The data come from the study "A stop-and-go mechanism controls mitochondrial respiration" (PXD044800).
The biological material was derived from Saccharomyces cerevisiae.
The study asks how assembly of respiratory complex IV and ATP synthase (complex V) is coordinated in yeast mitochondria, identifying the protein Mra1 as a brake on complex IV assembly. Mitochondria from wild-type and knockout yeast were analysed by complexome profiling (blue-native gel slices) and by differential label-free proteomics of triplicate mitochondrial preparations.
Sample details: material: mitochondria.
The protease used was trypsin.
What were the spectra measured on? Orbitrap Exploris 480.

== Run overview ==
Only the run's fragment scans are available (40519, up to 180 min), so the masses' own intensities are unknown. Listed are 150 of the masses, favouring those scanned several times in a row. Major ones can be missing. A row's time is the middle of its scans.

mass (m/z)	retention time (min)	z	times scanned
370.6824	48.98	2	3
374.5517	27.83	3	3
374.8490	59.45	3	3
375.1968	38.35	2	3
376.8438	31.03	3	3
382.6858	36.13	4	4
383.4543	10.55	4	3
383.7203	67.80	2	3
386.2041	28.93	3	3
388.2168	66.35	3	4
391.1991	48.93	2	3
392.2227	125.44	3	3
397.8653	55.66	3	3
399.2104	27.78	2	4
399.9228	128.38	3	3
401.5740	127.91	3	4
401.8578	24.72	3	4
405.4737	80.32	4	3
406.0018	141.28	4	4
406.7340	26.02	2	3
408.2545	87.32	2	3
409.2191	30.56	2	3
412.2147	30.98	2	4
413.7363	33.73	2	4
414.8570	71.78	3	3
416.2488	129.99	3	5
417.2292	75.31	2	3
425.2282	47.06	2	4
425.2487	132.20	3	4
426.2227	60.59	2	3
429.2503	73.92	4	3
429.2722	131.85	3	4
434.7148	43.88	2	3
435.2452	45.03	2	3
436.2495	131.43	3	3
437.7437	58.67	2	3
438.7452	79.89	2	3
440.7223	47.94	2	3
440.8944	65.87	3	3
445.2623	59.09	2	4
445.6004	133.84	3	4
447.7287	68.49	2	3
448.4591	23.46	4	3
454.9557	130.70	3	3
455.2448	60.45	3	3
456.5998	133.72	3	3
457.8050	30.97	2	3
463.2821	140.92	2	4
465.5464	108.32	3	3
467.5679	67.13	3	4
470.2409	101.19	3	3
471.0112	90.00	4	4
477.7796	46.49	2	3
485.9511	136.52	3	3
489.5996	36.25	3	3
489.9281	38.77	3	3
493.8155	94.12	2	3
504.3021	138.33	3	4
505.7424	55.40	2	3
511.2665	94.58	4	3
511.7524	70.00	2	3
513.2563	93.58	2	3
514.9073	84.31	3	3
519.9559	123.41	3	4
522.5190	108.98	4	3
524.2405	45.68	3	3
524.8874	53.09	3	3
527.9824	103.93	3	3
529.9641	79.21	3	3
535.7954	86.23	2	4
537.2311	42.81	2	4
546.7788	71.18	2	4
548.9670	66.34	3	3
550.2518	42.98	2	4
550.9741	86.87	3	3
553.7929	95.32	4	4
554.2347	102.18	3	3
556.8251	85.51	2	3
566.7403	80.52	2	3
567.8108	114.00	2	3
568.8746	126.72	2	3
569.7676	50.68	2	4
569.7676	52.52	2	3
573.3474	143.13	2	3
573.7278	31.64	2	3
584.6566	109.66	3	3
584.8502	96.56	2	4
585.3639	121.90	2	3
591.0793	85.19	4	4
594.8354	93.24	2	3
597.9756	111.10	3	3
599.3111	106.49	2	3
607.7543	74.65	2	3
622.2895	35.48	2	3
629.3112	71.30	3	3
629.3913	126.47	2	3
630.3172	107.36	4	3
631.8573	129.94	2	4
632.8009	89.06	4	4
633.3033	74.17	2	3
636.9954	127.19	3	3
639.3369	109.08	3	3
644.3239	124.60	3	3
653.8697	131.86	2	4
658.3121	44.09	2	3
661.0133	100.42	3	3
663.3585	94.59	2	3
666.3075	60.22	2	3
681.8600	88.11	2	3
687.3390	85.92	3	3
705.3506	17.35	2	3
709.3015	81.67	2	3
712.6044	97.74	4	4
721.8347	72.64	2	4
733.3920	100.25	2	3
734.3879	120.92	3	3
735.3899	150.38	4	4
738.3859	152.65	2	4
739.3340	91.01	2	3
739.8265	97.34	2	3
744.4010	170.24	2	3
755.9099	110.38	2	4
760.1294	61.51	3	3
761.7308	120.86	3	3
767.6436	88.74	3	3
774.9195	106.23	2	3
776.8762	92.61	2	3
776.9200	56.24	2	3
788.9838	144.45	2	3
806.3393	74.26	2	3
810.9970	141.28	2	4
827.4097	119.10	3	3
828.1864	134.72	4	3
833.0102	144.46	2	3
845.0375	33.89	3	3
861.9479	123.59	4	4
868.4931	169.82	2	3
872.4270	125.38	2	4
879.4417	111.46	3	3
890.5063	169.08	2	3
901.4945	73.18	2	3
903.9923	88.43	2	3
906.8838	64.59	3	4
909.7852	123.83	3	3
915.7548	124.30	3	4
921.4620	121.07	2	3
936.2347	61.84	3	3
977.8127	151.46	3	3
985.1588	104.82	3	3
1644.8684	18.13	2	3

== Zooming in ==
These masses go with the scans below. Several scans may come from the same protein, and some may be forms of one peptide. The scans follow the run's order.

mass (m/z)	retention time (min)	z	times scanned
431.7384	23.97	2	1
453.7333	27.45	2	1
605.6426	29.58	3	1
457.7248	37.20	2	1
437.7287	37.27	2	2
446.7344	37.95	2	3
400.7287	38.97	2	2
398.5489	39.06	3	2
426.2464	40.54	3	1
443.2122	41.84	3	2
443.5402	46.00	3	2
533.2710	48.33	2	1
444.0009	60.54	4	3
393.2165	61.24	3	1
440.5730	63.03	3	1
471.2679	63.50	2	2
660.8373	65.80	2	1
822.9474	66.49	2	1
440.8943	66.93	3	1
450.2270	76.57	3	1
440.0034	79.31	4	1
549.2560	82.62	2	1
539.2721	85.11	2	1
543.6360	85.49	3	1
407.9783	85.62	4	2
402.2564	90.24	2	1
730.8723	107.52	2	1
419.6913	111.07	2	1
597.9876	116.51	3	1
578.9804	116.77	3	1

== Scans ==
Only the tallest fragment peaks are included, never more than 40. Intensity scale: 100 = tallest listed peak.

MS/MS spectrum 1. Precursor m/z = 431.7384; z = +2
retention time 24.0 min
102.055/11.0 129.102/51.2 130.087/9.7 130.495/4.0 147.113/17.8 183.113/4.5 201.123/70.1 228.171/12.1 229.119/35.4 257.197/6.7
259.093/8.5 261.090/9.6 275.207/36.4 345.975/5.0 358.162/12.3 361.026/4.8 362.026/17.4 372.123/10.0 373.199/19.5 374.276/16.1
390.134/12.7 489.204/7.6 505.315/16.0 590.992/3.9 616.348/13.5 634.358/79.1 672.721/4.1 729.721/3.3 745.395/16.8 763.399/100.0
Proposed peptide: VEEMVKK
Reliability: 0.99
Close rivals: none close
Fragment ions:
- 147.113: y1
- 275.207: y2
- 374.276: y3
- 505.315: y4
- 634.358: y5
- 763.399: y6
- 229.119: b2
- 358.162: b3
- 489.204: b4
- 129.102: y1-H2O
- 130.087: y1-NH3
- 257.197: y2-H2O
- 616.348: y5-H2O
- 745.395: y6-H2O
- 373.199: y6-H2O 2+
- 201.123: a2
- 228.171: internal-VK
- 259.093: internal-EE
- 261.090: internal-EM
- 372.123: internal-EEM-H2O
- 390.134: internal-EEM
- 102.055: immonium E

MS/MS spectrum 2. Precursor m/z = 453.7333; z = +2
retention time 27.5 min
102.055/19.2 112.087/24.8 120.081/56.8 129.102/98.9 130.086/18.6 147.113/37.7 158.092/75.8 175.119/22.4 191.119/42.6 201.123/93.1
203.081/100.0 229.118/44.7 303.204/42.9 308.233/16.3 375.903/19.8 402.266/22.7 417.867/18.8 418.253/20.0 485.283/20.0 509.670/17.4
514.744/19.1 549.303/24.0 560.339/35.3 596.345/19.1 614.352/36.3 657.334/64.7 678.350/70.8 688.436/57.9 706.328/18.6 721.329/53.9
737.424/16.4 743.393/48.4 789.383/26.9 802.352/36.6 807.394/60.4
Compared with scan 1, this peptide measures about 43.99 Da heavier. Shared peaks include that scan's b2 and y1. Moved by the same mass: that scan's y4 to 549.303, y5 to 678.350, y6 to 807.394.
Proposed peptide: VEEM[+15.9949]VK[+27.9949]K
Reliability: 0.90
Close rivals: none close
Fragment ions:
- 147.113: y1
- 303.204: y2
- 402.266: y3
- 549.303: y4
- 678.350: y5
- 807.394: y6
- 229.118: b2
- 129.102: y1-H2O
- 130.086: y1-NH3
- 614.352: y5-CH4SO
- 743.393: y6-CH4SO
- 789.383: y6-H2O
- 201.123: a2
- 102.055: immonium E

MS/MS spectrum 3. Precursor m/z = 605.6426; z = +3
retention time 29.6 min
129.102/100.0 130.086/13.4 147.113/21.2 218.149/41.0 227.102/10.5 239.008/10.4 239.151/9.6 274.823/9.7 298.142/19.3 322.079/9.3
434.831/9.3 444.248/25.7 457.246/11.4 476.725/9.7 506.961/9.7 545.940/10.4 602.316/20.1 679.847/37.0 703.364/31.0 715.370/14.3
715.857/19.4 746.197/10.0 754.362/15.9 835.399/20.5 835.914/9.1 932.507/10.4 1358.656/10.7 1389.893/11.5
Proposed peptide: KQEAPAEETKTSAPEAK
Reliability: 0.99
Close rivals: none close
Fragment ions:
- 147.113: y1
- 218.149: y2
- 444.248: y4
- 602.316: y6
- 703.364: y7
- 932.507: y9
- 1358.656: y13
- 679.847: y13 2+
- 715.370: y14 2+
- 457.246: b4
- 754.362: b7
- 129.102: y1-H2O
- 130.086: y1-NH3
- 835.399: y16-NH3 2+
- 239.151: b2-H2O
- 227.102: internal-PE
- 298.142: internal-EAP

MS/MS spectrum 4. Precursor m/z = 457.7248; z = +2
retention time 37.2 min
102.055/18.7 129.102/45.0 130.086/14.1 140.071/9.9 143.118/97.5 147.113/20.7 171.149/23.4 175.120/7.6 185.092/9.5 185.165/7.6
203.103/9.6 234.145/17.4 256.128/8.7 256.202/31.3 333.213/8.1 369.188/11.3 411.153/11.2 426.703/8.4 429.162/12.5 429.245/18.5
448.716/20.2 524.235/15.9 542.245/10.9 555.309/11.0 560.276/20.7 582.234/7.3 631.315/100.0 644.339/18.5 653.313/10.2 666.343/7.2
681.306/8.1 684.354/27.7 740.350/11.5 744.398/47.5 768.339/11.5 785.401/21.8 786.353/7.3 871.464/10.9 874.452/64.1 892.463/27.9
Proposed peptide: ETESLVSK, carrying a sodium ion in place of a proton (+21.982 Da) at an undetermined site
Reliability: 0.90
Close rivals: none close
Fragment ions:
- 147.113: y1
- 234.145: y2
- 333.213: y3
- 684.354: y6
- 785.401: y7
- 582.234: b5
- 681.306: b6
- 768.339: b7
- 129.102: y1-H2O
- 130.086: y1-NH3
- 666.343: y6-H2O
- 102.055: a1
- 203.103: a2
- 653.313: a6
- 448.716: parent-H2O 2+

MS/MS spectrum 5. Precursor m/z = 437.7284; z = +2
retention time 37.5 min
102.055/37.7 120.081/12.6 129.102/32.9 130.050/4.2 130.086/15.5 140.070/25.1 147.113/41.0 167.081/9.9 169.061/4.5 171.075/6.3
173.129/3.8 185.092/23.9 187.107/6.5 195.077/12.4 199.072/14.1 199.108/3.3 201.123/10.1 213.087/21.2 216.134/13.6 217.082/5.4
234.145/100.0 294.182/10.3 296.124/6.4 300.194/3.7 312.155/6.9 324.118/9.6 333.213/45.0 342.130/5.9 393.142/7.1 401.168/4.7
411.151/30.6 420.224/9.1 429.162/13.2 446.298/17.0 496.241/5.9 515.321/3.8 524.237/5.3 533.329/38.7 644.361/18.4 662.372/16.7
Compared with scan 4, this peptide measures about 39.99 Da lighter. Shared peaks include that scan's y1, y2 and y3.
Proposed peptide: ET[-18.0106]ESLVSK
Reliability: 0.55
Close rivals: E[-18.0106]TESLVSK (prob. 0.30)
Fragment ions (first sequence):
- 147.113: y1
- 234.145: y2
- 333.213: y3
- 446.298: y4
- 533.329: y5
- 662.372: y6
- 213.087: b2
- 342.130: b3
- 429.162: b4
- 129.102: y1-H2O
- 130.086: y1-NH3
- 216.134: y2-H2O
- 515.321: y5-H2O
- 644.361: y6-H2O
- 195.077: b2-H2O
- 324.118: b3-H2O
- 411.151: b4-H2O
- 524.237: b5-H2O
- 102.055: a1
- 185.092: a2
- 401.168: a4
- 173.129: internal-SL-CO
- 187.107: internal-VS
- 199.072: internal-ES-H2O
- 201.123: internal-SL
- 217.082: internal-ES
- 300.194: internal-SLV

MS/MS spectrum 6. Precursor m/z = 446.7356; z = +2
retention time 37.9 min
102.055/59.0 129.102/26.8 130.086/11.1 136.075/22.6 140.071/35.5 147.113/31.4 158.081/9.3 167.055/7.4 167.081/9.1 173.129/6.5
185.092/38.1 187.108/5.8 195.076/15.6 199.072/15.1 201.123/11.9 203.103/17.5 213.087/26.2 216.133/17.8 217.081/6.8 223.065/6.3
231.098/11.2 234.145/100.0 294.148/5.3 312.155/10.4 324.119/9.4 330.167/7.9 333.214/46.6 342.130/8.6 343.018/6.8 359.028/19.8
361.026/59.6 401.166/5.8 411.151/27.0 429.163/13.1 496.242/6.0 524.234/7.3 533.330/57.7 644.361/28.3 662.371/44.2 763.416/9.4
Against scan 4, this peptide measures about 21.98 Da lighter. The peaks in common include that scan's y1, y2 and y3. Shifted by that mass: that scan's y6 to 662.371, y7 to 763.416.
Proposed peptide: ETESLVSK
Reliability: 0.99
Close rivals: none close
Fragment ions:
- 147.113: y1
- 234.145: y2
- 333.214: y3
- 533.330: y5
- 662.371: y6
- 763.416: y7
- 231.098: b2
- 129.102: y1-H2O
- 130.086: y1-NH3
- 216.133: y2-H2O
- 644.361: y6-H2O
- 213.087: b2-H2O
- 342.130: b3-H2O
- 429.163: b4-H2O
- 102.055: a1
- 203.103: a2
- 173.129: internal-SL-CO
- 187.108: internal-VS
- 199.072: internal-ES-H2O
- 201.123: internal-SL
- 217.081: internal-ES
- 312.155: internal-ESL-H2O
- 330.167: internal-ESL

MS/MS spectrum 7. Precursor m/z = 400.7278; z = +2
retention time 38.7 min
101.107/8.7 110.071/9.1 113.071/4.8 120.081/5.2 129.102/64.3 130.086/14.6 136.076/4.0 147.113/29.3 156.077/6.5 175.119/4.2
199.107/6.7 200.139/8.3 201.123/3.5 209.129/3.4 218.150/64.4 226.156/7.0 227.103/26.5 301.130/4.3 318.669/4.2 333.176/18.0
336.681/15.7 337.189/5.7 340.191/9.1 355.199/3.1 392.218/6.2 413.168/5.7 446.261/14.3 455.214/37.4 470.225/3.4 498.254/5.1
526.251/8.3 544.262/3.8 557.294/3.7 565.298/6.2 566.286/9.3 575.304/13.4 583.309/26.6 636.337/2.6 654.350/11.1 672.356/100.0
Proposed peptide: KPEIDAK
Reliability: 0.99
Close rivals: none close
Fragment ions:
- 147.113: y1
- 218.150: y2
- 333.176: y3
- 446.261: y4
- 575.304: y5
- 672.356: y6
- 336.681: y6 2+
- 226.156: b2
- 355.199: b3
- 583.309: b5
- 654.350: b6
- 129.102: y1-H2O
- 130.086: y1-NH3
- 200.139: y2-H2O
- 201.123: y2-NH3
- 557.294: y5-H2O
- 209.129: b2-NH3
- 337.189: b3-H2O
- 565.298: b5-H2O
- 566.286: b5-NH3
- 636.337: b6-H2O
- 318.669: b6-H2O 2+
- 101.107: a1
- 392.218: parent-NH3 2+
- 199.107: internal-PE-CO
- 227.103: internal-PE
- 455.214: internal-PEID
- 526.251: internal-PEIDA

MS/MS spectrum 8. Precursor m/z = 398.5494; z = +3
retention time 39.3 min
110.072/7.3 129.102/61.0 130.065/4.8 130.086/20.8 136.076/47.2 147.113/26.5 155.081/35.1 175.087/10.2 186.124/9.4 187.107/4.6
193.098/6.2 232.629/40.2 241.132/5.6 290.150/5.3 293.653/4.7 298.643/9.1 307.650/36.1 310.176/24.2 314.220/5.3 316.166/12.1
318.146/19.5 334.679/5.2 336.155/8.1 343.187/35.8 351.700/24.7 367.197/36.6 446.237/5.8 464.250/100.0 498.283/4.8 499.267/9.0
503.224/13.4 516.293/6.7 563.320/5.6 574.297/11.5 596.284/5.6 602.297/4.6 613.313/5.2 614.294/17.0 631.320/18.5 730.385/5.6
Proposed peptide: KGKW[+15.9949]DVPGYK
Reliability: 0.90
Close rivals: none close
Fragment ions:
- 147.113: y1
- 310.176: y2
- 367.197: y3
- 464.250: y4
- 232.629: y4 2+
- 563.320: y5
- 186.124: b2
- 314.220: b3
- 516.293: b4
- 631.320: b5
- 316.166: b5 2+
- 730.385: b6
- 129.102: y1-H2O
- 130.086: y1-NH3
- 446.237: y4-H2O
- 498.283: b4-H2O
- 499.267: b4-NH3
- 613.313: b5-H2O
- 614.294: b5-NH3
- 307.650: b5-NH3 2+
- 155.081: internal-PG
- 318.146: internal-PGY
- 503.224: internal-GKW[+15.9949]D
- 136.076: immonium Y

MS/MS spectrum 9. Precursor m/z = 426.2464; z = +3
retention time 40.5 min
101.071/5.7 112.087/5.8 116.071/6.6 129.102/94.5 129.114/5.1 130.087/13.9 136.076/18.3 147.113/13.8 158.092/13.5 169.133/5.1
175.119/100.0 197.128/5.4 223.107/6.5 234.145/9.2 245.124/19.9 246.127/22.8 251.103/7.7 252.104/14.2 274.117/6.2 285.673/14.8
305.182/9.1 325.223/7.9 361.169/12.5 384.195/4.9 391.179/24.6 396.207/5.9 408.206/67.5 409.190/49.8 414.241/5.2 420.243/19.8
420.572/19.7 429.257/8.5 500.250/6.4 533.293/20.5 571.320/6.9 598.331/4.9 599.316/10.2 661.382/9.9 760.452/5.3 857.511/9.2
Proposed peptide: QYKPVKIDASK
Reliability: 0.99
Close rivals: none close
Fragment ions:
- 147.113: y1
- 234.145: y2
- 305.182: y3
- 533.293: y5
- 661.382: y6
- 760.452: y7
- 429.257: y8 2+
- 857.511: b7
- 129.102: y1-H2O
- 130.087: y1-NH3
- 274.117: b2-H2O
- 500.250: b4-NH3
- 598.331: b5-H2O
- 599.316: b5-NH3
- 101.071: a1
- 420.243: parent-H2O 3+
- 420.572: parent-NH3 3+
- 325.223: internal-KPV
- 136.076: immonium Y

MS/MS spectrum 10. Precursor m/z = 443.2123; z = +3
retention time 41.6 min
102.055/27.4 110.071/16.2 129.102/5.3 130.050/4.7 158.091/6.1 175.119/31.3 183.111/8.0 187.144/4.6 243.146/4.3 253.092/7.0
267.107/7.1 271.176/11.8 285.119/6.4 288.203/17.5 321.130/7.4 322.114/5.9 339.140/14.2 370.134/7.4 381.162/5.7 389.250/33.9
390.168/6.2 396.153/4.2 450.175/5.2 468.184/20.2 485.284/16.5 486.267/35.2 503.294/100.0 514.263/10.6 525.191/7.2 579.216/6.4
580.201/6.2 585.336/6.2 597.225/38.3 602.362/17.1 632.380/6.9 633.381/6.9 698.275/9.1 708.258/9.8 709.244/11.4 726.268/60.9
Proposed peptide: SNHEEEVNTLR
Reliability: 0.99
Close rivals: none close
Fragment ions:
- 175.119: y1
- 288.203: y2
- 389.250: y3
- 503.294: y4
- 602.362: y5
- 339.140: b3
- 468.184: b4
- 597.225: b5
- 726.268: b6
- 158.091: y1-NH3
- 271.176: y2-NH3
- 485.284: y4-H2O
- 486.267: y4-NH3
- 243.146: y4-H2O 2+
- 585.336: y5-NH3
- 321.130: b3-H2O
- 322.114: b3-NH3
- 450.175: b4-H2O
- 579.216: b5-H2O
- 580.201: b5-NH3
- 708.258: b6-H2O
- 709.244: b6-NH3
- 698.275: a6
- 267.107: internal-HE
- 396.153: internal-HEE
- 525.191: internal-HEEE
- 102.055: immonium E
- 110.071: immonium H

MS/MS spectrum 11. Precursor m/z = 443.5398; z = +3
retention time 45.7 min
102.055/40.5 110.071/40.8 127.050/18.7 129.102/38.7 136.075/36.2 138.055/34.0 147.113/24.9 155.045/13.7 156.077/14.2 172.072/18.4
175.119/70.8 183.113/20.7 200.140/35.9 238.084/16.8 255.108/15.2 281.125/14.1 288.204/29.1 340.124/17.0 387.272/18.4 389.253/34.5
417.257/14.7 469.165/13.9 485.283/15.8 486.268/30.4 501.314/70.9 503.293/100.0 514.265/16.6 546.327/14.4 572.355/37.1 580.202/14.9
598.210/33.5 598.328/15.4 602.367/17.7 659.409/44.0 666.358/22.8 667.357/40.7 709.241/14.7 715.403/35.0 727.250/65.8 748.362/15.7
Compared with scan 10, the neutral mass is about 0.98 Da heavier. Recurring here: that scan's y1, y2, y3, y4 and y5. Shifted by that mass: scan 10's b3 to 340.124, b4 to 469.165, b5 to 598.210, b6 to 727.250.
Proposed peptide: SN[+0.9840]HEEEVNTLR
Reliability: 0.95
Close rivals: none close
Fragment ions:
- 175.119: y1
- 288.204: y2
- 389.253: y3
- 503.293: y4
- 602.367: y5
- 340.124: b3
- 469.165: b4
- 598.210: b5
- 727.250: b6
- 485.283: y4-H2O
- 486.268: y4-NH3
- 580.202: b5-H2O
- 709.241: b6-H2O
- 102.055: immonium E
- 110.071: immonium H

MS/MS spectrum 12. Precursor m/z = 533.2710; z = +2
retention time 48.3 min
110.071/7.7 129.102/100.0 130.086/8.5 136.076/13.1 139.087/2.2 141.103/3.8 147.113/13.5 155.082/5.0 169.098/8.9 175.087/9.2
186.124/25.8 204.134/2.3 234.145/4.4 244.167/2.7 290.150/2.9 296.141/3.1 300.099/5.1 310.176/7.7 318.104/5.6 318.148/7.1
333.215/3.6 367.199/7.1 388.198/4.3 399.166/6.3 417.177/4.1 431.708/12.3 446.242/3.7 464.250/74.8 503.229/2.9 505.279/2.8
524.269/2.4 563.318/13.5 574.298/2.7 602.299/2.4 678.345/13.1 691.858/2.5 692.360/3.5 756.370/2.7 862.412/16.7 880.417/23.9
Compared with scan 8, this peptide measures about 128.10 Da lighter. Shared peaks include that scan's y1, y2, y3, y4 and y5. Shifted by that mass: scan 8's b3 to 186.124 (b2 here), b4 to 388.198 (b3 here), b5 to 503.229 (b4 here), b6 to 602.299 (b5 here).
Proposed peptide: GKW[+15.9949]DVPGYK
Reliability: 0.90
Close rivals: none close
Fragment ions:
- 147.113: y1
- 310.176: y2
- 367.199: y3
- 464.250: y4
- 563.318: y5
- 678.345: y6
- 880.417: y7
- 186.124: b2
- 388.198: b3
- 503.229: b4
- 602.299: b5
- 756.370: b7
- 129.102: y1-H2O
- 130.086: y1-NH3
- 446.242: y4-H2O
- 862.412: y7-H2O
- 431.708: y7-H2O 2+
- 169.098: b2-NH3
- 574.298: a5
- 524.269: parent-H2O 2+
- 155.082: internal-PG
- 417.177: internal-W[+15.9949]DV
- 136.076: immonium Y

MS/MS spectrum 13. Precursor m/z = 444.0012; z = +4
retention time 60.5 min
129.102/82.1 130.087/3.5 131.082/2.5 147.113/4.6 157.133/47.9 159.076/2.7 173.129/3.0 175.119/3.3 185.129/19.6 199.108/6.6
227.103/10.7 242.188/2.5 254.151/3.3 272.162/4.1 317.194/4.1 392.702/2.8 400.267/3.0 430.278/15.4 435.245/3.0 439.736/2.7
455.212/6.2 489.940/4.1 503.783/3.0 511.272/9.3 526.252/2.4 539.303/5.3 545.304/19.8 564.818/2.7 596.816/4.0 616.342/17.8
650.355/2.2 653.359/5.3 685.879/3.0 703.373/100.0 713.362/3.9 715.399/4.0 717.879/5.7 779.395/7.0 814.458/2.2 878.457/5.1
Proposed peptide: IKPEIDAKVEEM[+15.9949]VKK
Reliability: 0.90
Close rivals: none close
Fragment ions:
- 147.113: y1
- 650.355: y5
- 779.395: y6
- 439.736: y7 2+
- 503.783: y8 2+
- 539.303: y9 2+
- 596.816: y10 2+
- 653.359: y11 2+
- 717.879: y12 2+
- 511.272: y13 3+
- 242.188: b2
- 129.102: y1-H2O
- 130.087: y1-NH3
- 715.399: y6-CH4SO
- 564.818: y10-CH4SO 2+
- 685.879: y12-CH4SO 2+

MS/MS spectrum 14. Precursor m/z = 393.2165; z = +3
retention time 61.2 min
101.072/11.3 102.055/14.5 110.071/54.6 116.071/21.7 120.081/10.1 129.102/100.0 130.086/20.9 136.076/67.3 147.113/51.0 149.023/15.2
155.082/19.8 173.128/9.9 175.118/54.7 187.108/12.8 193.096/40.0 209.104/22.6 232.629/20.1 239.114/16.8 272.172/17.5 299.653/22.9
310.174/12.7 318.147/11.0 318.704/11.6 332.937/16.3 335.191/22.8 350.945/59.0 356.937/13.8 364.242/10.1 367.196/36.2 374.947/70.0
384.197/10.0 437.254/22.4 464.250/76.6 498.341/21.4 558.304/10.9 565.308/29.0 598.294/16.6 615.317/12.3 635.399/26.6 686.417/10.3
Compared with scan 8, this peptide measures about 16.00 Da lighter. Recurring here: that scan's y1, y2, y3, y4 and y4 2+. Moved by the same mass: that scan's b5 to 615.317.
Proposed peptide: KGKWDVPGYK
Reliability: 0.99
Close rivals: none close
Fragment ions:
- 147.113: y1
- 310.174: y2
- 367.196: y3
- 464.250: y4
- 232.629: y4 2+
- 615.317: b5
- 129.102: y1-H2O
- 130.086: y1-NH3
- 598.294: b5-NH3
- 299.653: b5-NH3 2+
- 136.076: immonium Y

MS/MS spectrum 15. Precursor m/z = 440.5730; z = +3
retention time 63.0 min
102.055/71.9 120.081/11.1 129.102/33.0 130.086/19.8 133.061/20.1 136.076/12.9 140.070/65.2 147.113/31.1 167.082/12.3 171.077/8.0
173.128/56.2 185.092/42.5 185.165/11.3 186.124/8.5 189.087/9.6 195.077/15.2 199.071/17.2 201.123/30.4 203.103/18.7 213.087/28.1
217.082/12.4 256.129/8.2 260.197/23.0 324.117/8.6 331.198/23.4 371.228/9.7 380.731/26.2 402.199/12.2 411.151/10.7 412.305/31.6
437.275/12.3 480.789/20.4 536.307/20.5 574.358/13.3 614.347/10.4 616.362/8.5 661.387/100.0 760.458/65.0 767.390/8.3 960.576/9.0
Relative to scan 6, the neutral mass is about 427.24 Da heavier. Recurring here: that scan's y1. Shifted by that mass: scan 6's y2 to 661.387 (y5 here), y3 to 760.458 (y6 here), y5 to 960.576 (y8 here).
Proposed peptide: ETESLVSK[+57.0215]ELK
Reliability: 0.75
Close rivals: anything else (prob. 0.25)
Fragment ions:
- 147.113: y1
- 260.197: y2
- 574.358: y4
- 661.387: y5
- 331.198: y5 2+
- 760.458: y6
- 380.731: y6 2+
- 437.275: y7 2+
- 960.576: y8
- 480.789: y8 2+
- 129.102: y1-H2O
- 130.086: y1-NH3
- 371.228: y3-H2O
- 536.307: y9-H2O 2+
- 213.087: b2-H2O
- 102.055: a1
- 203.103: a2
- 173.128: internal-SL-CO
- 189.087: internal-ES-CO
- 199.071: internal-ES-H2O
- 201.123: internal-SL
- 217.082: internal-ES
- 402.199: internal-SK[+57.0215]E

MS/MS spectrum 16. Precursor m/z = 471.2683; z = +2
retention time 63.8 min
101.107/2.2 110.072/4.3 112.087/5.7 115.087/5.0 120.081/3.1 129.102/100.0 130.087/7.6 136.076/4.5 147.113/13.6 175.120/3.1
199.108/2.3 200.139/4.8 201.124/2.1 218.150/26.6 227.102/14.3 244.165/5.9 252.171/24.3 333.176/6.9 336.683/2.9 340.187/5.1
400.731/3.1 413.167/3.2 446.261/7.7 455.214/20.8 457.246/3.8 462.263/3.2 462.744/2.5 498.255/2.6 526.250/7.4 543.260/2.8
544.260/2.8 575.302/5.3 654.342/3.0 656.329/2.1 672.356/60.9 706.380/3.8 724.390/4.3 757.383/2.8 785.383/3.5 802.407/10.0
Compared with scan 7, the neutral mass is about 141.08 Da heavier. Recurring here: scan 7's y1, y2, y3, y4, y5, y6 and y6 2+. Shifted by that mass: that scan's b5 to 724.390 (b6 here).
Proposed peptide: [+27.9949]-IKPEIDAK
Reliability: 0.90
Close rivals: none close
Fragment ions:
- 147.113: y1
- 218.150: y2
- 333.176: y3
- 446.261: y4
- 575.302: y5
- 672.356: y6
- 336.683: y6 2+
- 400.731: y7 2+
- 724.390: b6
- 129.102: y1-H2O
- 130.087: y1-NH3
- 200.139: y2-H2O
- 201.124: y2-NH3
- 654.342: y6-H2O
- 252.171: b2-H2O
- 706.380: b6-H2O
- 462.263: parent-H2O 2+
- 199.108: internal-PE-CO
- 227.102: internal-PE
- 340.187: internal-PEI
- 455.214: internal-PEID
- 526.250: internal-PEIDA
- 101.107: immonium K

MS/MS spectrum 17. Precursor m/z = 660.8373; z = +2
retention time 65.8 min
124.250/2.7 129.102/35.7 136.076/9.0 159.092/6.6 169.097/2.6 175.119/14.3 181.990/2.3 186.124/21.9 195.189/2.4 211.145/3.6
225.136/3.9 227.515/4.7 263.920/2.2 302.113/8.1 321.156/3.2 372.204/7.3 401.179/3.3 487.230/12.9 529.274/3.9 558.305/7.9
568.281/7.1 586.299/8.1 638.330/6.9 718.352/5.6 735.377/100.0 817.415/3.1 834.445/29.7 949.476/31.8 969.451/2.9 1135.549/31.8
Proposed peptide: GKWDVPGYKDR
Reliability: 0.99
Close rivals: none close
Fragment ions:
- 175.119: y1
- 638.330: y5
- 735.377: y6
- 834.445: y7
- 949.476: y8
- 1135.549: y9
- 568.281: y9 2+
- 186.124: b2
- 372.204: b3
- 487.230: b4
- 586.299: b5
- 718.352: y6-NH3
- 817.415: y7-NH3
- 169.097: b2-NH3
- 558.305: a5
- 302.113: internal-WD
- 401.179: internal-WDV
- 529.274: internal-KWDV
- 136.076: immonium Y
- 159.092: immonium W

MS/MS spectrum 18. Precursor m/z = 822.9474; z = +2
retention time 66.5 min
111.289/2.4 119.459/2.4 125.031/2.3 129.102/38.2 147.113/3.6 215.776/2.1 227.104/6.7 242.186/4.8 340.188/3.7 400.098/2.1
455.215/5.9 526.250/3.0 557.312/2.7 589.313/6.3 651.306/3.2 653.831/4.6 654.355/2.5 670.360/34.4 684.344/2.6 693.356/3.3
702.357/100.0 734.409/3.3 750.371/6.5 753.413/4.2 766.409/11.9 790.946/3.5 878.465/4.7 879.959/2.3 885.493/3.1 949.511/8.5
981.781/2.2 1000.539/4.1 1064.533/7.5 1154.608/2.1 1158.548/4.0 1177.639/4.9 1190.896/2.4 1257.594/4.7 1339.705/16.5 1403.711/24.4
Compared with scan 13, the neutral mass is about 128.10 Da lighter. Shared peaks include that scan's b2 and y1. Shifted by that mass, divided by the ion's charge: that scan's y6 to 651.306 (y5 here), y11 2+ to 589.313 (y10 2+ here), y12 2+ to 653.831 (y11 2+ here).
Proposed peptide: IKPEIDAKVEEM[+15.9949]VK
Reliability: 0.99
Close rivals: none close
Fragment ions:
- 147.113: y1
- 651.306: y5
- 750.371: y6
- 878.465: y7
- 949.511: y8
- 1064.533: y9
- 589.313: y10 2+
- 653.831: y11 2+
- 1403.711: y12
- 702.357: y12 2+
- 766.409: y13 2+
- 242.186: b2
- 129.102: y1-H2O
- 1000.539: y9-CH4SO
- 557.312: y10-CH4SO 2+
- 1339.705: y12-CH4SO
- 670.360: y12-CH4SO 2+
- 693.356: y12-H2O 2+
- 734.409: y13-CH4SO 2+
- 790.946: parent-CH4SO 2+
- 227.104: internal-PE
- 340.188: internal-PEI
- 455.215: internal-PEID
- 526.250: internal-PEIDA

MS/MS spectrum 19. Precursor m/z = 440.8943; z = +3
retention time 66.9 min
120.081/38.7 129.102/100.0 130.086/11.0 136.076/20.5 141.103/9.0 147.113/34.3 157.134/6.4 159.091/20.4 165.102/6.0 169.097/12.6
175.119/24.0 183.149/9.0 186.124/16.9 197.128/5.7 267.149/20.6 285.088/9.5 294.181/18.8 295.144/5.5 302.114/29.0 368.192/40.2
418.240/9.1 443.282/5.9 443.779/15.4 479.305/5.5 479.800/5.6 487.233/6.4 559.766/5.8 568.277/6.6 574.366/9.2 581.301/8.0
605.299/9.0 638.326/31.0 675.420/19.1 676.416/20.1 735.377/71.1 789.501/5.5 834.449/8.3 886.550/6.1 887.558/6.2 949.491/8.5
The same neutral mass as scan 17, in a different charge state. Recurring here: that scan's b2, b4, y1, y5, y6, y7 and y9 2+.
Proposed peptide: GKWDVPGYKDR
Reliability: 0.99
Close rivals: none close
Fragment ions:
- 175.119: y1
- 418.240: y3
- 581.301: y4
- 638.326: y5
- 735.377: y6
- 368.192: y6 2+
- 834.449: y7
- 568.277: y9 2+
- 186.124: b2
- 487.233: b4
- 559.766: y9-NH3 2+
- 169.097: b2-NH3
- 197.128: internal-VP
- 302.114: internal-WD
- 136.076: immonium Y
- 159.091: immonium W

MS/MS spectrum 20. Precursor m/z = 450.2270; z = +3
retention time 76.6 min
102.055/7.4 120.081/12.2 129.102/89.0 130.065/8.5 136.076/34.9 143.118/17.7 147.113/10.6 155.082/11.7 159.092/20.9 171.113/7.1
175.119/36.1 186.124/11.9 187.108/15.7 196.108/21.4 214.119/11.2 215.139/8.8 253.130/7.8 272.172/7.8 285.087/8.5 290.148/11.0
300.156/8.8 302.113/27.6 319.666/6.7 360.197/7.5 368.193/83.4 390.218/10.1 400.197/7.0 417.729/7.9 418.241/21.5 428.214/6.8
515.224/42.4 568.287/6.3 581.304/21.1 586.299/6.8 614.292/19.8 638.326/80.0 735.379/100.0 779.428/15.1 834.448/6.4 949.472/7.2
Compared with scan 19, this peptide measures about 28.00 Da heavier. The peaks in common include that scan's y1, y3, y4, y5, y6, y6 2+ and y7. Shifted by that mass: that scan's b2 to 214.119, b4 to 515.224.
Proposed peptide: [+27.9949]-GKWDVPGYKDR
Reliability: 0.90
Close rivals: none close
Fragment ions:
- 175.119: y1
- 290.148: y2
- 418.241: y3
- 581.304: y4
- 638.326: y5
- 319.666: y5 2+
- 735.379: y6
- 368.193: y6 2+
- 834.448: y7
- 417.729: y7 2+
- 949.472: y8
- 214.119: b2
- 400.197: b3
- 515.224: b4
- 614.292: b5
- 196.108: b2-H2O
- 186.124: a2
- 586.299: a5
- 155.082: internal-PG
- 302.113: internal-WD
- 136.076: immonium Y
- 159.092: immonium W

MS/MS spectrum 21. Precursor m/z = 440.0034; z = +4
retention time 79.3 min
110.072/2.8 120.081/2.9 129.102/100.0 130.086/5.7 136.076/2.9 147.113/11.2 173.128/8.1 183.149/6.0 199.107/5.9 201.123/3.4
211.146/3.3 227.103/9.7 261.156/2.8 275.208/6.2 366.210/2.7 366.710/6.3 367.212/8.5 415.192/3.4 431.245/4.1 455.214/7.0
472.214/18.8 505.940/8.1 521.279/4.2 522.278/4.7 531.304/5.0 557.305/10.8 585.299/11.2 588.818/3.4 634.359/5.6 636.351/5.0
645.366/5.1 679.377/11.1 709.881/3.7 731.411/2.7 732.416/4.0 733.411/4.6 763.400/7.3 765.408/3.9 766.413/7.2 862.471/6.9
Against scan 13, the neutral mass is about 15.99 Da lighter. Shared peaks include scan 13's y1. Shifted by that mass, divided by the ion's charge: that scan's y5 to 634.359, y6 to 763.400, y9 2+ to 531.304, y10 2+ to 588.818, y11 2+ to 645.366.
Proposed peptide: IKPEIDAKVEEMVKK
Reliability: 0.99
Close rivals: none close
Fragment ions:
- 147.113: y1
- 275.208: y2
- 634.359: y5
- 763.400: y6
- 862.471: y7
- 531.304: y9 2+
- 588.818: y10 2+
- 645.366: y11 2+
- 709.881: y12 2+
- 505.940: y13 3+
- 129.102: y1-H2O
- 130.086: y1-NH3
- 636.351: y11-H2O 2+
- 455.214: internal-PEID
Likely co-fragmented peptide: REEGIPLLM[+15.9949]NK, 3+, precursor 439.24. Ions: y2 261.156, b3 415.192, b4 472.214, y4 521.279, b5 585.299, y6 731.411

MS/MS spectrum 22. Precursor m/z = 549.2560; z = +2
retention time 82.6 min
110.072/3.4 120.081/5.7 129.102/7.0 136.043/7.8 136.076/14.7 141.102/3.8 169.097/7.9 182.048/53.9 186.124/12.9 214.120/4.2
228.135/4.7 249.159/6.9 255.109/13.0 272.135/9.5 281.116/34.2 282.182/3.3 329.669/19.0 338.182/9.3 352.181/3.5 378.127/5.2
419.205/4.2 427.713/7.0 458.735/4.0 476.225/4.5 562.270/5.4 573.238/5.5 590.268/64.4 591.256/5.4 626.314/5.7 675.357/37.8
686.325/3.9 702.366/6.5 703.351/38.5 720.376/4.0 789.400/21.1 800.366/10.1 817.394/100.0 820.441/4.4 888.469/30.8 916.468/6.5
Proposed peptide: DRFGNLNVM[+31.9898]
Reliability: 0.90
Close rivals: none close
Fragment ions:
- 182.048: y1
- 281.116: y2
- 272.135: b2
- 419.205: b3
- 476.225: b4
- 590.268: b5
- 703.351: b6
- 352.181: b6 2+
- 817.394: b7
- 916.468: b8
- 458.735: b8 2+
- 255.109: b2-NH3
- 573.238: b5-NH3
- 686.325: b6-NH3
- 800.366: b7-NH3
- 562.270: a5
- 675.357: a6
- 789.400: a7
- 888.469: a8
- 186.124: internal-NV-CO
- 214.120: internal-NV
- 228.135: internal-NL
- 120.081: immonium F

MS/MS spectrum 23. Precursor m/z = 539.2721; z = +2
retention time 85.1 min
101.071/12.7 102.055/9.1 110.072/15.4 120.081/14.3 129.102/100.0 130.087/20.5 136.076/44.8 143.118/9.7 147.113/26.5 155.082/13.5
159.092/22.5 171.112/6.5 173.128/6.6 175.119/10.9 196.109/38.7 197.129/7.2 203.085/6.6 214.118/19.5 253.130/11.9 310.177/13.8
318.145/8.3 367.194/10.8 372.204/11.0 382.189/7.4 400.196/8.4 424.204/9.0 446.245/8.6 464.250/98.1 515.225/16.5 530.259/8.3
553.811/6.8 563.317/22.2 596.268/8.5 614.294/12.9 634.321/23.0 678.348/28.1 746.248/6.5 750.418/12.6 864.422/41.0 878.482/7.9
Against scan 20, the neutral mass is about 271.13 Da lighter. The peaks in common include that scan's b2, b3, b4 and b5. Moved by the same mass: scan 20's y3 to 147.113 (y1 here), y4 to 310.177 (y2 here), y5 to 367.194 (y3 here), y6 to 464.250 (y4 here), y7 to 563.317 (y5 here).
Proposed peptide: [+27.9949]-GKWDVPGYK
Reliability: 0.90
Close rivals: none close
Fragment ions:
- 147.113: y1
- 310.177: y2
- 367.194: y3
- 464.250: y4
- 563.317: y5
- 678.348: y6
- 864.422: y7
- 214.118: b2
- 400.196: b3
- 515.225: b4
- 614.294: b5
- 129.102: y1-H2O
- 130.087: y1-NH3
- 424.204: y7-NH3 2+
- 196.109: b2-H2O
- 382.189: b3-H2O
- 372.204: a3
- 530.259: parent-H2O 2+
- 155.082: internal-PG
- 197.129: internal-VP
- 318.145: internal-PGY
- 136.076: immonium Y
- 159.092: immonium W

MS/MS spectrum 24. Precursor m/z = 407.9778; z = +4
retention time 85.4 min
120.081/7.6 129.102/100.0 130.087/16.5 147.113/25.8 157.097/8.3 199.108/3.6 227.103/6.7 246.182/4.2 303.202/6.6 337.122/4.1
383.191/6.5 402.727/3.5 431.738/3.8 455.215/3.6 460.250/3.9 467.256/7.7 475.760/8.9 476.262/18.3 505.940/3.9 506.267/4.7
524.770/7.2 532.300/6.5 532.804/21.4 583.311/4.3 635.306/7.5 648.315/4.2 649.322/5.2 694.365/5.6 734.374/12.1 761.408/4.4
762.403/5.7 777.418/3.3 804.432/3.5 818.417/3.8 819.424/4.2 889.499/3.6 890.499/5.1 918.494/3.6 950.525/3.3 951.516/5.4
Relative to scan 18, this peptide measures about 16.00 Da lighter. The peaks in common include scan 18's y1. Shifted by that mass, divided by the ion's charge: scan 18's y5 to 635.306, y6 to 734.374, y12 2+ to 694.365.
Proposed peptide: IKPEIDAKVEEMVK
Reliability: 0.99
Close rivals: none close
Fragment ions:
- 147.113: y1
- 246.182: y2
- 506.267: y4
- 635.306: y5
- 734.374: y6
- 431.738: y7 2+
- 467.256: y8 2+
- 524.770: y9 2+
- 694.365: y12 2+
- 505.940: y13 3+
- 129.102: y1-H2O
- 130.087: y1-NH3
- 455.215: internal-PEID

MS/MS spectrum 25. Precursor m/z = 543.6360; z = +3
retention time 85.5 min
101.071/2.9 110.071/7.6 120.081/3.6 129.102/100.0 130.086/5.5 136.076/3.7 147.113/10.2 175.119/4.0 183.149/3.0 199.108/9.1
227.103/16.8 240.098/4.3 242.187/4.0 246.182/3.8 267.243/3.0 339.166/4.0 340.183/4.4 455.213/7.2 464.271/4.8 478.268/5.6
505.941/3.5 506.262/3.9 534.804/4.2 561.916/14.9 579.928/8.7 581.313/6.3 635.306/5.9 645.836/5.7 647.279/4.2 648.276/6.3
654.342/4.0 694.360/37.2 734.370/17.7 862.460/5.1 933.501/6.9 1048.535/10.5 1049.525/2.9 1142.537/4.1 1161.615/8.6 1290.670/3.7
The same neutral mass as scan 24, in a different charge state and at about the same time. The peaks in common include that scan's y1, y2, y4, y5, y6, y12 2+ and y13 3+.
Proposed peptide: IKPEIDAKVEEMVK
Reliability: 0.99
Close rivals: none close
Fragment ions:
- 147.113: y1
- 246.182: y2
- 506.262: y4
- 635.306: y5
- 734.370: y6
- 862.460: y7
- 933.501: y8
- 1048.535: y9
- 1161.615: y10
- 581.313: y10 2+
- 1290.670: y11
- 645.836: y11 2+
- 694.360: y12 2+
- 505.941: y13 3+
- 242.187: b2
- 129.102: y1-H2O
- 130.086: y1-NH3
- 340.183: b6-NH3 2+
- 455.213: internal-PEID
- 654.342: internal-PEIDAK

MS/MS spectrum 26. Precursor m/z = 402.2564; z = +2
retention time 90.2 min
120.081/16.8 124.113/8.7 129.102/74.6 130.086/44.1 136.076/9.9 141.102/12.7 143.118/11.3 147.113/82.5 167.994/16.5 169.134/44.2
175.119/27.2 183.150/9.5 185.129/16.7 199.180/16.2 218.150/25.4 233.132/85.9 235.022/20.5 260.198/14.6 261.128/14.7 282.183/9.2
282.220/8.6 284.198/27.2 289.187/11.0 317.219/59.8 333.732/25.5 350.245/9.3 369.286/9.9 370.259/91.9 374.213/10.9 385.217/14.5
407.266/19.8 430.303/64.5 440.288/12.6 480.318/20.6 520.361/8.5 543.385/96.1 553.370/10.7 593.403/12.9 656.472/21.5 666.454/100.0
Proposed peptide: M[+15.9949]ILLGLK
Reliability: 0.99
Close rivals: none close
Fragment ions:
- 147.113: y1
- 260.198: y2
- 317.219: y3
- 430.303: y4
- 543.385: y5
- 656.472: y6
- 261.128: b2
- 374.213: b3
- 129.102: y1-H2O
- 130.086: y1-NH3
- 480.318: b5-CH4SO
- 593.403: b6-CH4SO
- 233.132: a2
- 370.259: parent-CH4SO 2+
- 284.198: internal-LLG

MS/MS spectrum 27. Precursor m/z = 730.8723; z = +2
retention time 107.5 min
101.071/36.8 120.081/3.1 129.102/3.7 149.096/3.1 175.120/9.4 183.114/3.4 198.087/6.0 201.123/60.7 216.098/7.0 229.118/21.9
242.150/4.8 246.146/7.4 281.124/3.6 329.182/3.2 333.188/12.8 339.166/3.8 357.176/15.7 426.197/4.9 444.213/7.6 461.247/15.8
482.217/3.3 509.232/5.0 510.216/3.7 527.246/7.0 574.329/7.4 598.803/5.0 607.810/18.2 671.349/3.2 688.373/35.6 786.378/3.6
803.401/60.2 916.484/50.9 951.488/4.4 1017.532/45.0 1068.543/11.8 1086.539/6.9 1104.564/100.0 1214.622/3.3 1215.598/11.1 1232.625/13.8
Proposed peptide: DLQSTLDNIQSAR
Reliability: 0.99
Close rivals: none close
Fragment ions:
- 175.120: y1
- 333.188: y3
- 461.247: y4
- 574.329: y5
- 688.373: y6
- 803.401: y7
- 916.484: y8
- 1017.532: y9
- 1104.564: y10
- 1232.625: y11
- 229.118: b2
- 357.176: b3
- 444.213: b4
- 671.349: y6-NH3
- 786.378: y7-NH3
- 1214.622: y11-H2O
- 607.810: y11-H2O 2+
- 339.166: b3-H2O
- 426.197: b4-H2O
- 527.246: b5-H2O
- 201.123: a2
- 329.182: a3
- 198.087: internal-QS-H2O
- 216.098: internal-QS
- 242.150: internal-LQ
- 101.071: immonium Q

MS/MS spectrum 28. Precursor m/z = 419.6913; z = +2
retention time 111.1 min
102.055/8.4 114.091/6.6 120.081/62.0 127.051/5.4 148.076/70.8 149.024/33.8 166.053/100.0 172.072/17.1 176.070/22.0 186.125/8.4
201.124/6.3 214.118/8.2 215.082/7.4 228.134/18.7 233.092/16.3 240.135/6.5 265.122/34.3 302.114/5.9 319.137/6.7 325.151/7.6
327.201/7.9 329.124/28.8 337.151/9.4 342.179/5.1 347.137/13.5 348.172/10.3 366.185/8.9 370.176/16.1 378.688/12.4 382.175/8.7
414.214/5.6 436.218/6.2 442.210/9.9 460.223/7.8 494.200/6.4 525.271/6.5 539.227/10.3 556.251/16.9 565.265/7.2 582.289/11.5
Proposed peptide: [+27.9949]-FGNLNVM[+15.9949]
Reliability: 0.85
Close rivals: anything else (prob. 0.15)
Fragment ions:
- 166.053: y1
- 265.122: y2
- 176.070: b1
- 233.092: b2
- 347.137: b3
- 460.223: b4
- 102.055: y1-CH4SO
- 201.124: y2-CH4SO
- 215.082: b2-H2O
- 329.124: b3-H2O
- 442.210: b4-H2O
- 556.251: b5-H2O
- 148.076: a1
- 319.137: a3
- 172.072: internal-GN
- 186.125: internal-NV-CO
- 214.118: internal-NV
- 228.134: internal-NL
- 327.201: internal-LNV
- 342.179: internal-NLN
- 120.081: immonium F

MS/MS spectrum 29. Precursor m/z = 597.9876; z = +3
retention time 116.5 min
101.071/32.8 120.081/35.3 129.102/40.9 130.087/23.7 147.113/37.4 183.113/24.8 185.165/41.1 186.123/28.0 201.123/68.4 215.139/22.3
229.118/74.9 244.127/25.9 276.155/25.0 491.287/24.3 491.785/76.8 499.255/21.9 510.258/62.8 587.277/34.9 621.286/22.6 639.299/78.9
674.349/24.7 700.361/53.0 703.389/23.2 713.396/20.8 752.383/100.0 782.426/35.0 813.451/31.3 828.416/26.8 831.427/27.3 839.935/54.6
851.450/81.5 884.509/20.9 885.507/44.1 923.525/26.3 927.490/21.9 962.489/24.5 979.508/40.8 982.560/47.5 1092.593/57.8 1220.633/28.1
Proposed peptide: IDASK[+57.0215]QLQVIESFEK
Reliability: 0.75
Close rivals: anything else (prob. 0.25)
Fragment ions:
- 147.113: y1
- 276.155: y2
- 510.258: y4
- 639.299: y5
- 752.383: y6
- 851.450: y7
- 979.508: y8
- 1092.593: y9
- 703.389: y11 2+
- 782.426: y13 2+
- 839.935: y14 2+
- 229.118: b2
- 700.361: b6
- 813.451: b7
- 129.102: y1-H2O
- 130.087: y1-NH3
- 621.286: y5-H2O
- 962.489: y8-NH3
- 831.427: y14-NH3 2+
- 201.123: a2
- 101.071: immonium Q
- 120.081: immonium F

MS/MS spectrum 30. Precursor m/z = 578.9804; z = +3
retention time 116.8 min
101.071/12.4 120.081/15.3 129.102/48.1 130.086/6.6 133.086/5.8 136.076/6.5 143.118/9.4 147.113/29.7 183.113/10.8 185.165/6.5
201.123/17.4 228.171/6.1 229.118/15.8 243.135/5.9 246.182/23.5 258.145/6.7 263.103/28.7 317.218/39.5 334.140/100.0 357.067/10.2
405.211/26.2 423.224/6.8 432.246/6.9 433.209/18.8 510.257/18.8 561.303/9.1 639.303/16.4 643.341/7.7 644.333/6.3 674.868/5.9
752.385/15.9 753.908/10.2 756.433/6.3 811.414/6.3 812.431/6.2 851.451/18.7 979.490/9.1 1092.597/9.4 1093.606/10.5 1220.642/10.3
Proposed peptide: IDASKQLQVIESFEK
Reliability: 0.99
Close rivals: none close
Fragment ions:
- 147.113: y1
- 423.224: y3
- 510.257: y4
- 639.303: y5
- 752.385: y6
- 851.451: y7
- 1092.597: y9
- 1220.642: y10
- 674.868: y11 2+
- 753.908: y13 2+
- 811.414: y14 2+
- 229.118: b2
- 258.145: b5 2+
- 643.341: b6
- 756.433: b7
- 129.102: y1-H2O
- 130.086: y1-NH3
- 405.211: y3-H2O
- 201.123: a2
- 101.071: immonium Q
- 120.081: immonium F
- 1093.606: y9 isotope

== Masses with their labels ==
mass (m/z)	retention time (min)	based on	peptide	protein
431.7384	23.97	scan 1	VEEMVKK	ATP7
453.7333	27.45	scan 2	VEEM[+15.9949]VK[+27.9949]K	ATP7
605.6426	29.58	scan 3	KQEAPAEETKTSAPEAK	LAT1
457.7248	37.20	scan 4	ETESLVSK, carrying a sodium ion in place of a proton (+21.982 Da) at an undetermined site	ATP7
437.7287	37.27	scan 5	ET[-18.0106]ESLVSK (site uncertain)	ATP7
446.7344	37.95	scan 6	ETESLVSK	ATP7
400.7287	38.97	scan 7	KPEIDAK	ATP7
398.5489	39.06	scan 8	KGKW[+15.9949]DVPGYK	ATP7
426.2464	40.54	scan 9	QYKPVKIDASK	ATP7
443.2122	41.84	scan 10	SNHEEEVNTLR	-
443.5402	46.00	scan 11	SN[+0.9840]HEEEVNTLR	-
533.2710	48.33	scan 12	GKW[+15.9949]DVPGYK	ATP7
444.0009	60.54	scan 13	IKPEIDAKVEEM[+15.9949]VKK	ATP7
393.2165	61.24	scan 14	KGKWDVPGYK	ATP7
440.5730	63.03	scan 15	ETESLVSK[+57.0215]ELK (uncertain)	ATP7, if the peptide is right
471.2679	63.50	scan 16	[+27.9949]-IKPEIDAK	ATP7
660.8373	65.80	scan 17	GKWDVPGYKDR	ATP7
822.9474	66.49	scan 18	IKPEIDAKVEEM[+15.9949]VK	ATP7
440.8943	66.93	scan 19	GKWDVPGYKDR	ATP7
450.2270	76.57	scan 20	[+27.9949]-GKWDVPGYKDR	ATP7
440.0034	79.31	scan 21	IKPEIDAKVEEMVKK	ATP7
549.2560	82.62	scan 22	DRFGNLNVM[+31.9898]	ATP7
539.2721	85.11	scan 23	[+27.9949]-GKWDVPGYK	ATP7
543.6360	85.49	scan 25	IKPEIDAKVEEMVK	ATP7
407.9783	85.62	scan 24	IKPEIDAKVEEMVK	ATP7
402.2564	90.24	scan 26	M[+15.9949]ILLGLK	VAS1
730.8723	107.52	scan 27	DLQSTLDNIQSAR	ATP7
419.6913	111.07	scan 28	[+27.9949]-FGNLNVM[+15.9949]	ATP7
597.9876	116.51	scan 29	IDASK[+57.0215]QLQVIESFEK (uncertain)	ATP7, if the peptide is right
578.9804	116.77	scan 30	IDASKQLQVIESFEK	ATP7

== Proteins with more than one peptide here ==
- Scans 1, 2, 4, 5, 6, 7, 8, 9, 12, 13, 14, 16, 17, 18, 19, 20, 21, 22, 23, 24, 25, 27, 28 and 30: 14 peptides of ATP synthase subunit d, mitochondrial (ATP7, P30902). These scans cover residues 78-98, 106-113, 117-129 and 142-174 of its 174 residues. Scans 15 and 29 may belong here too.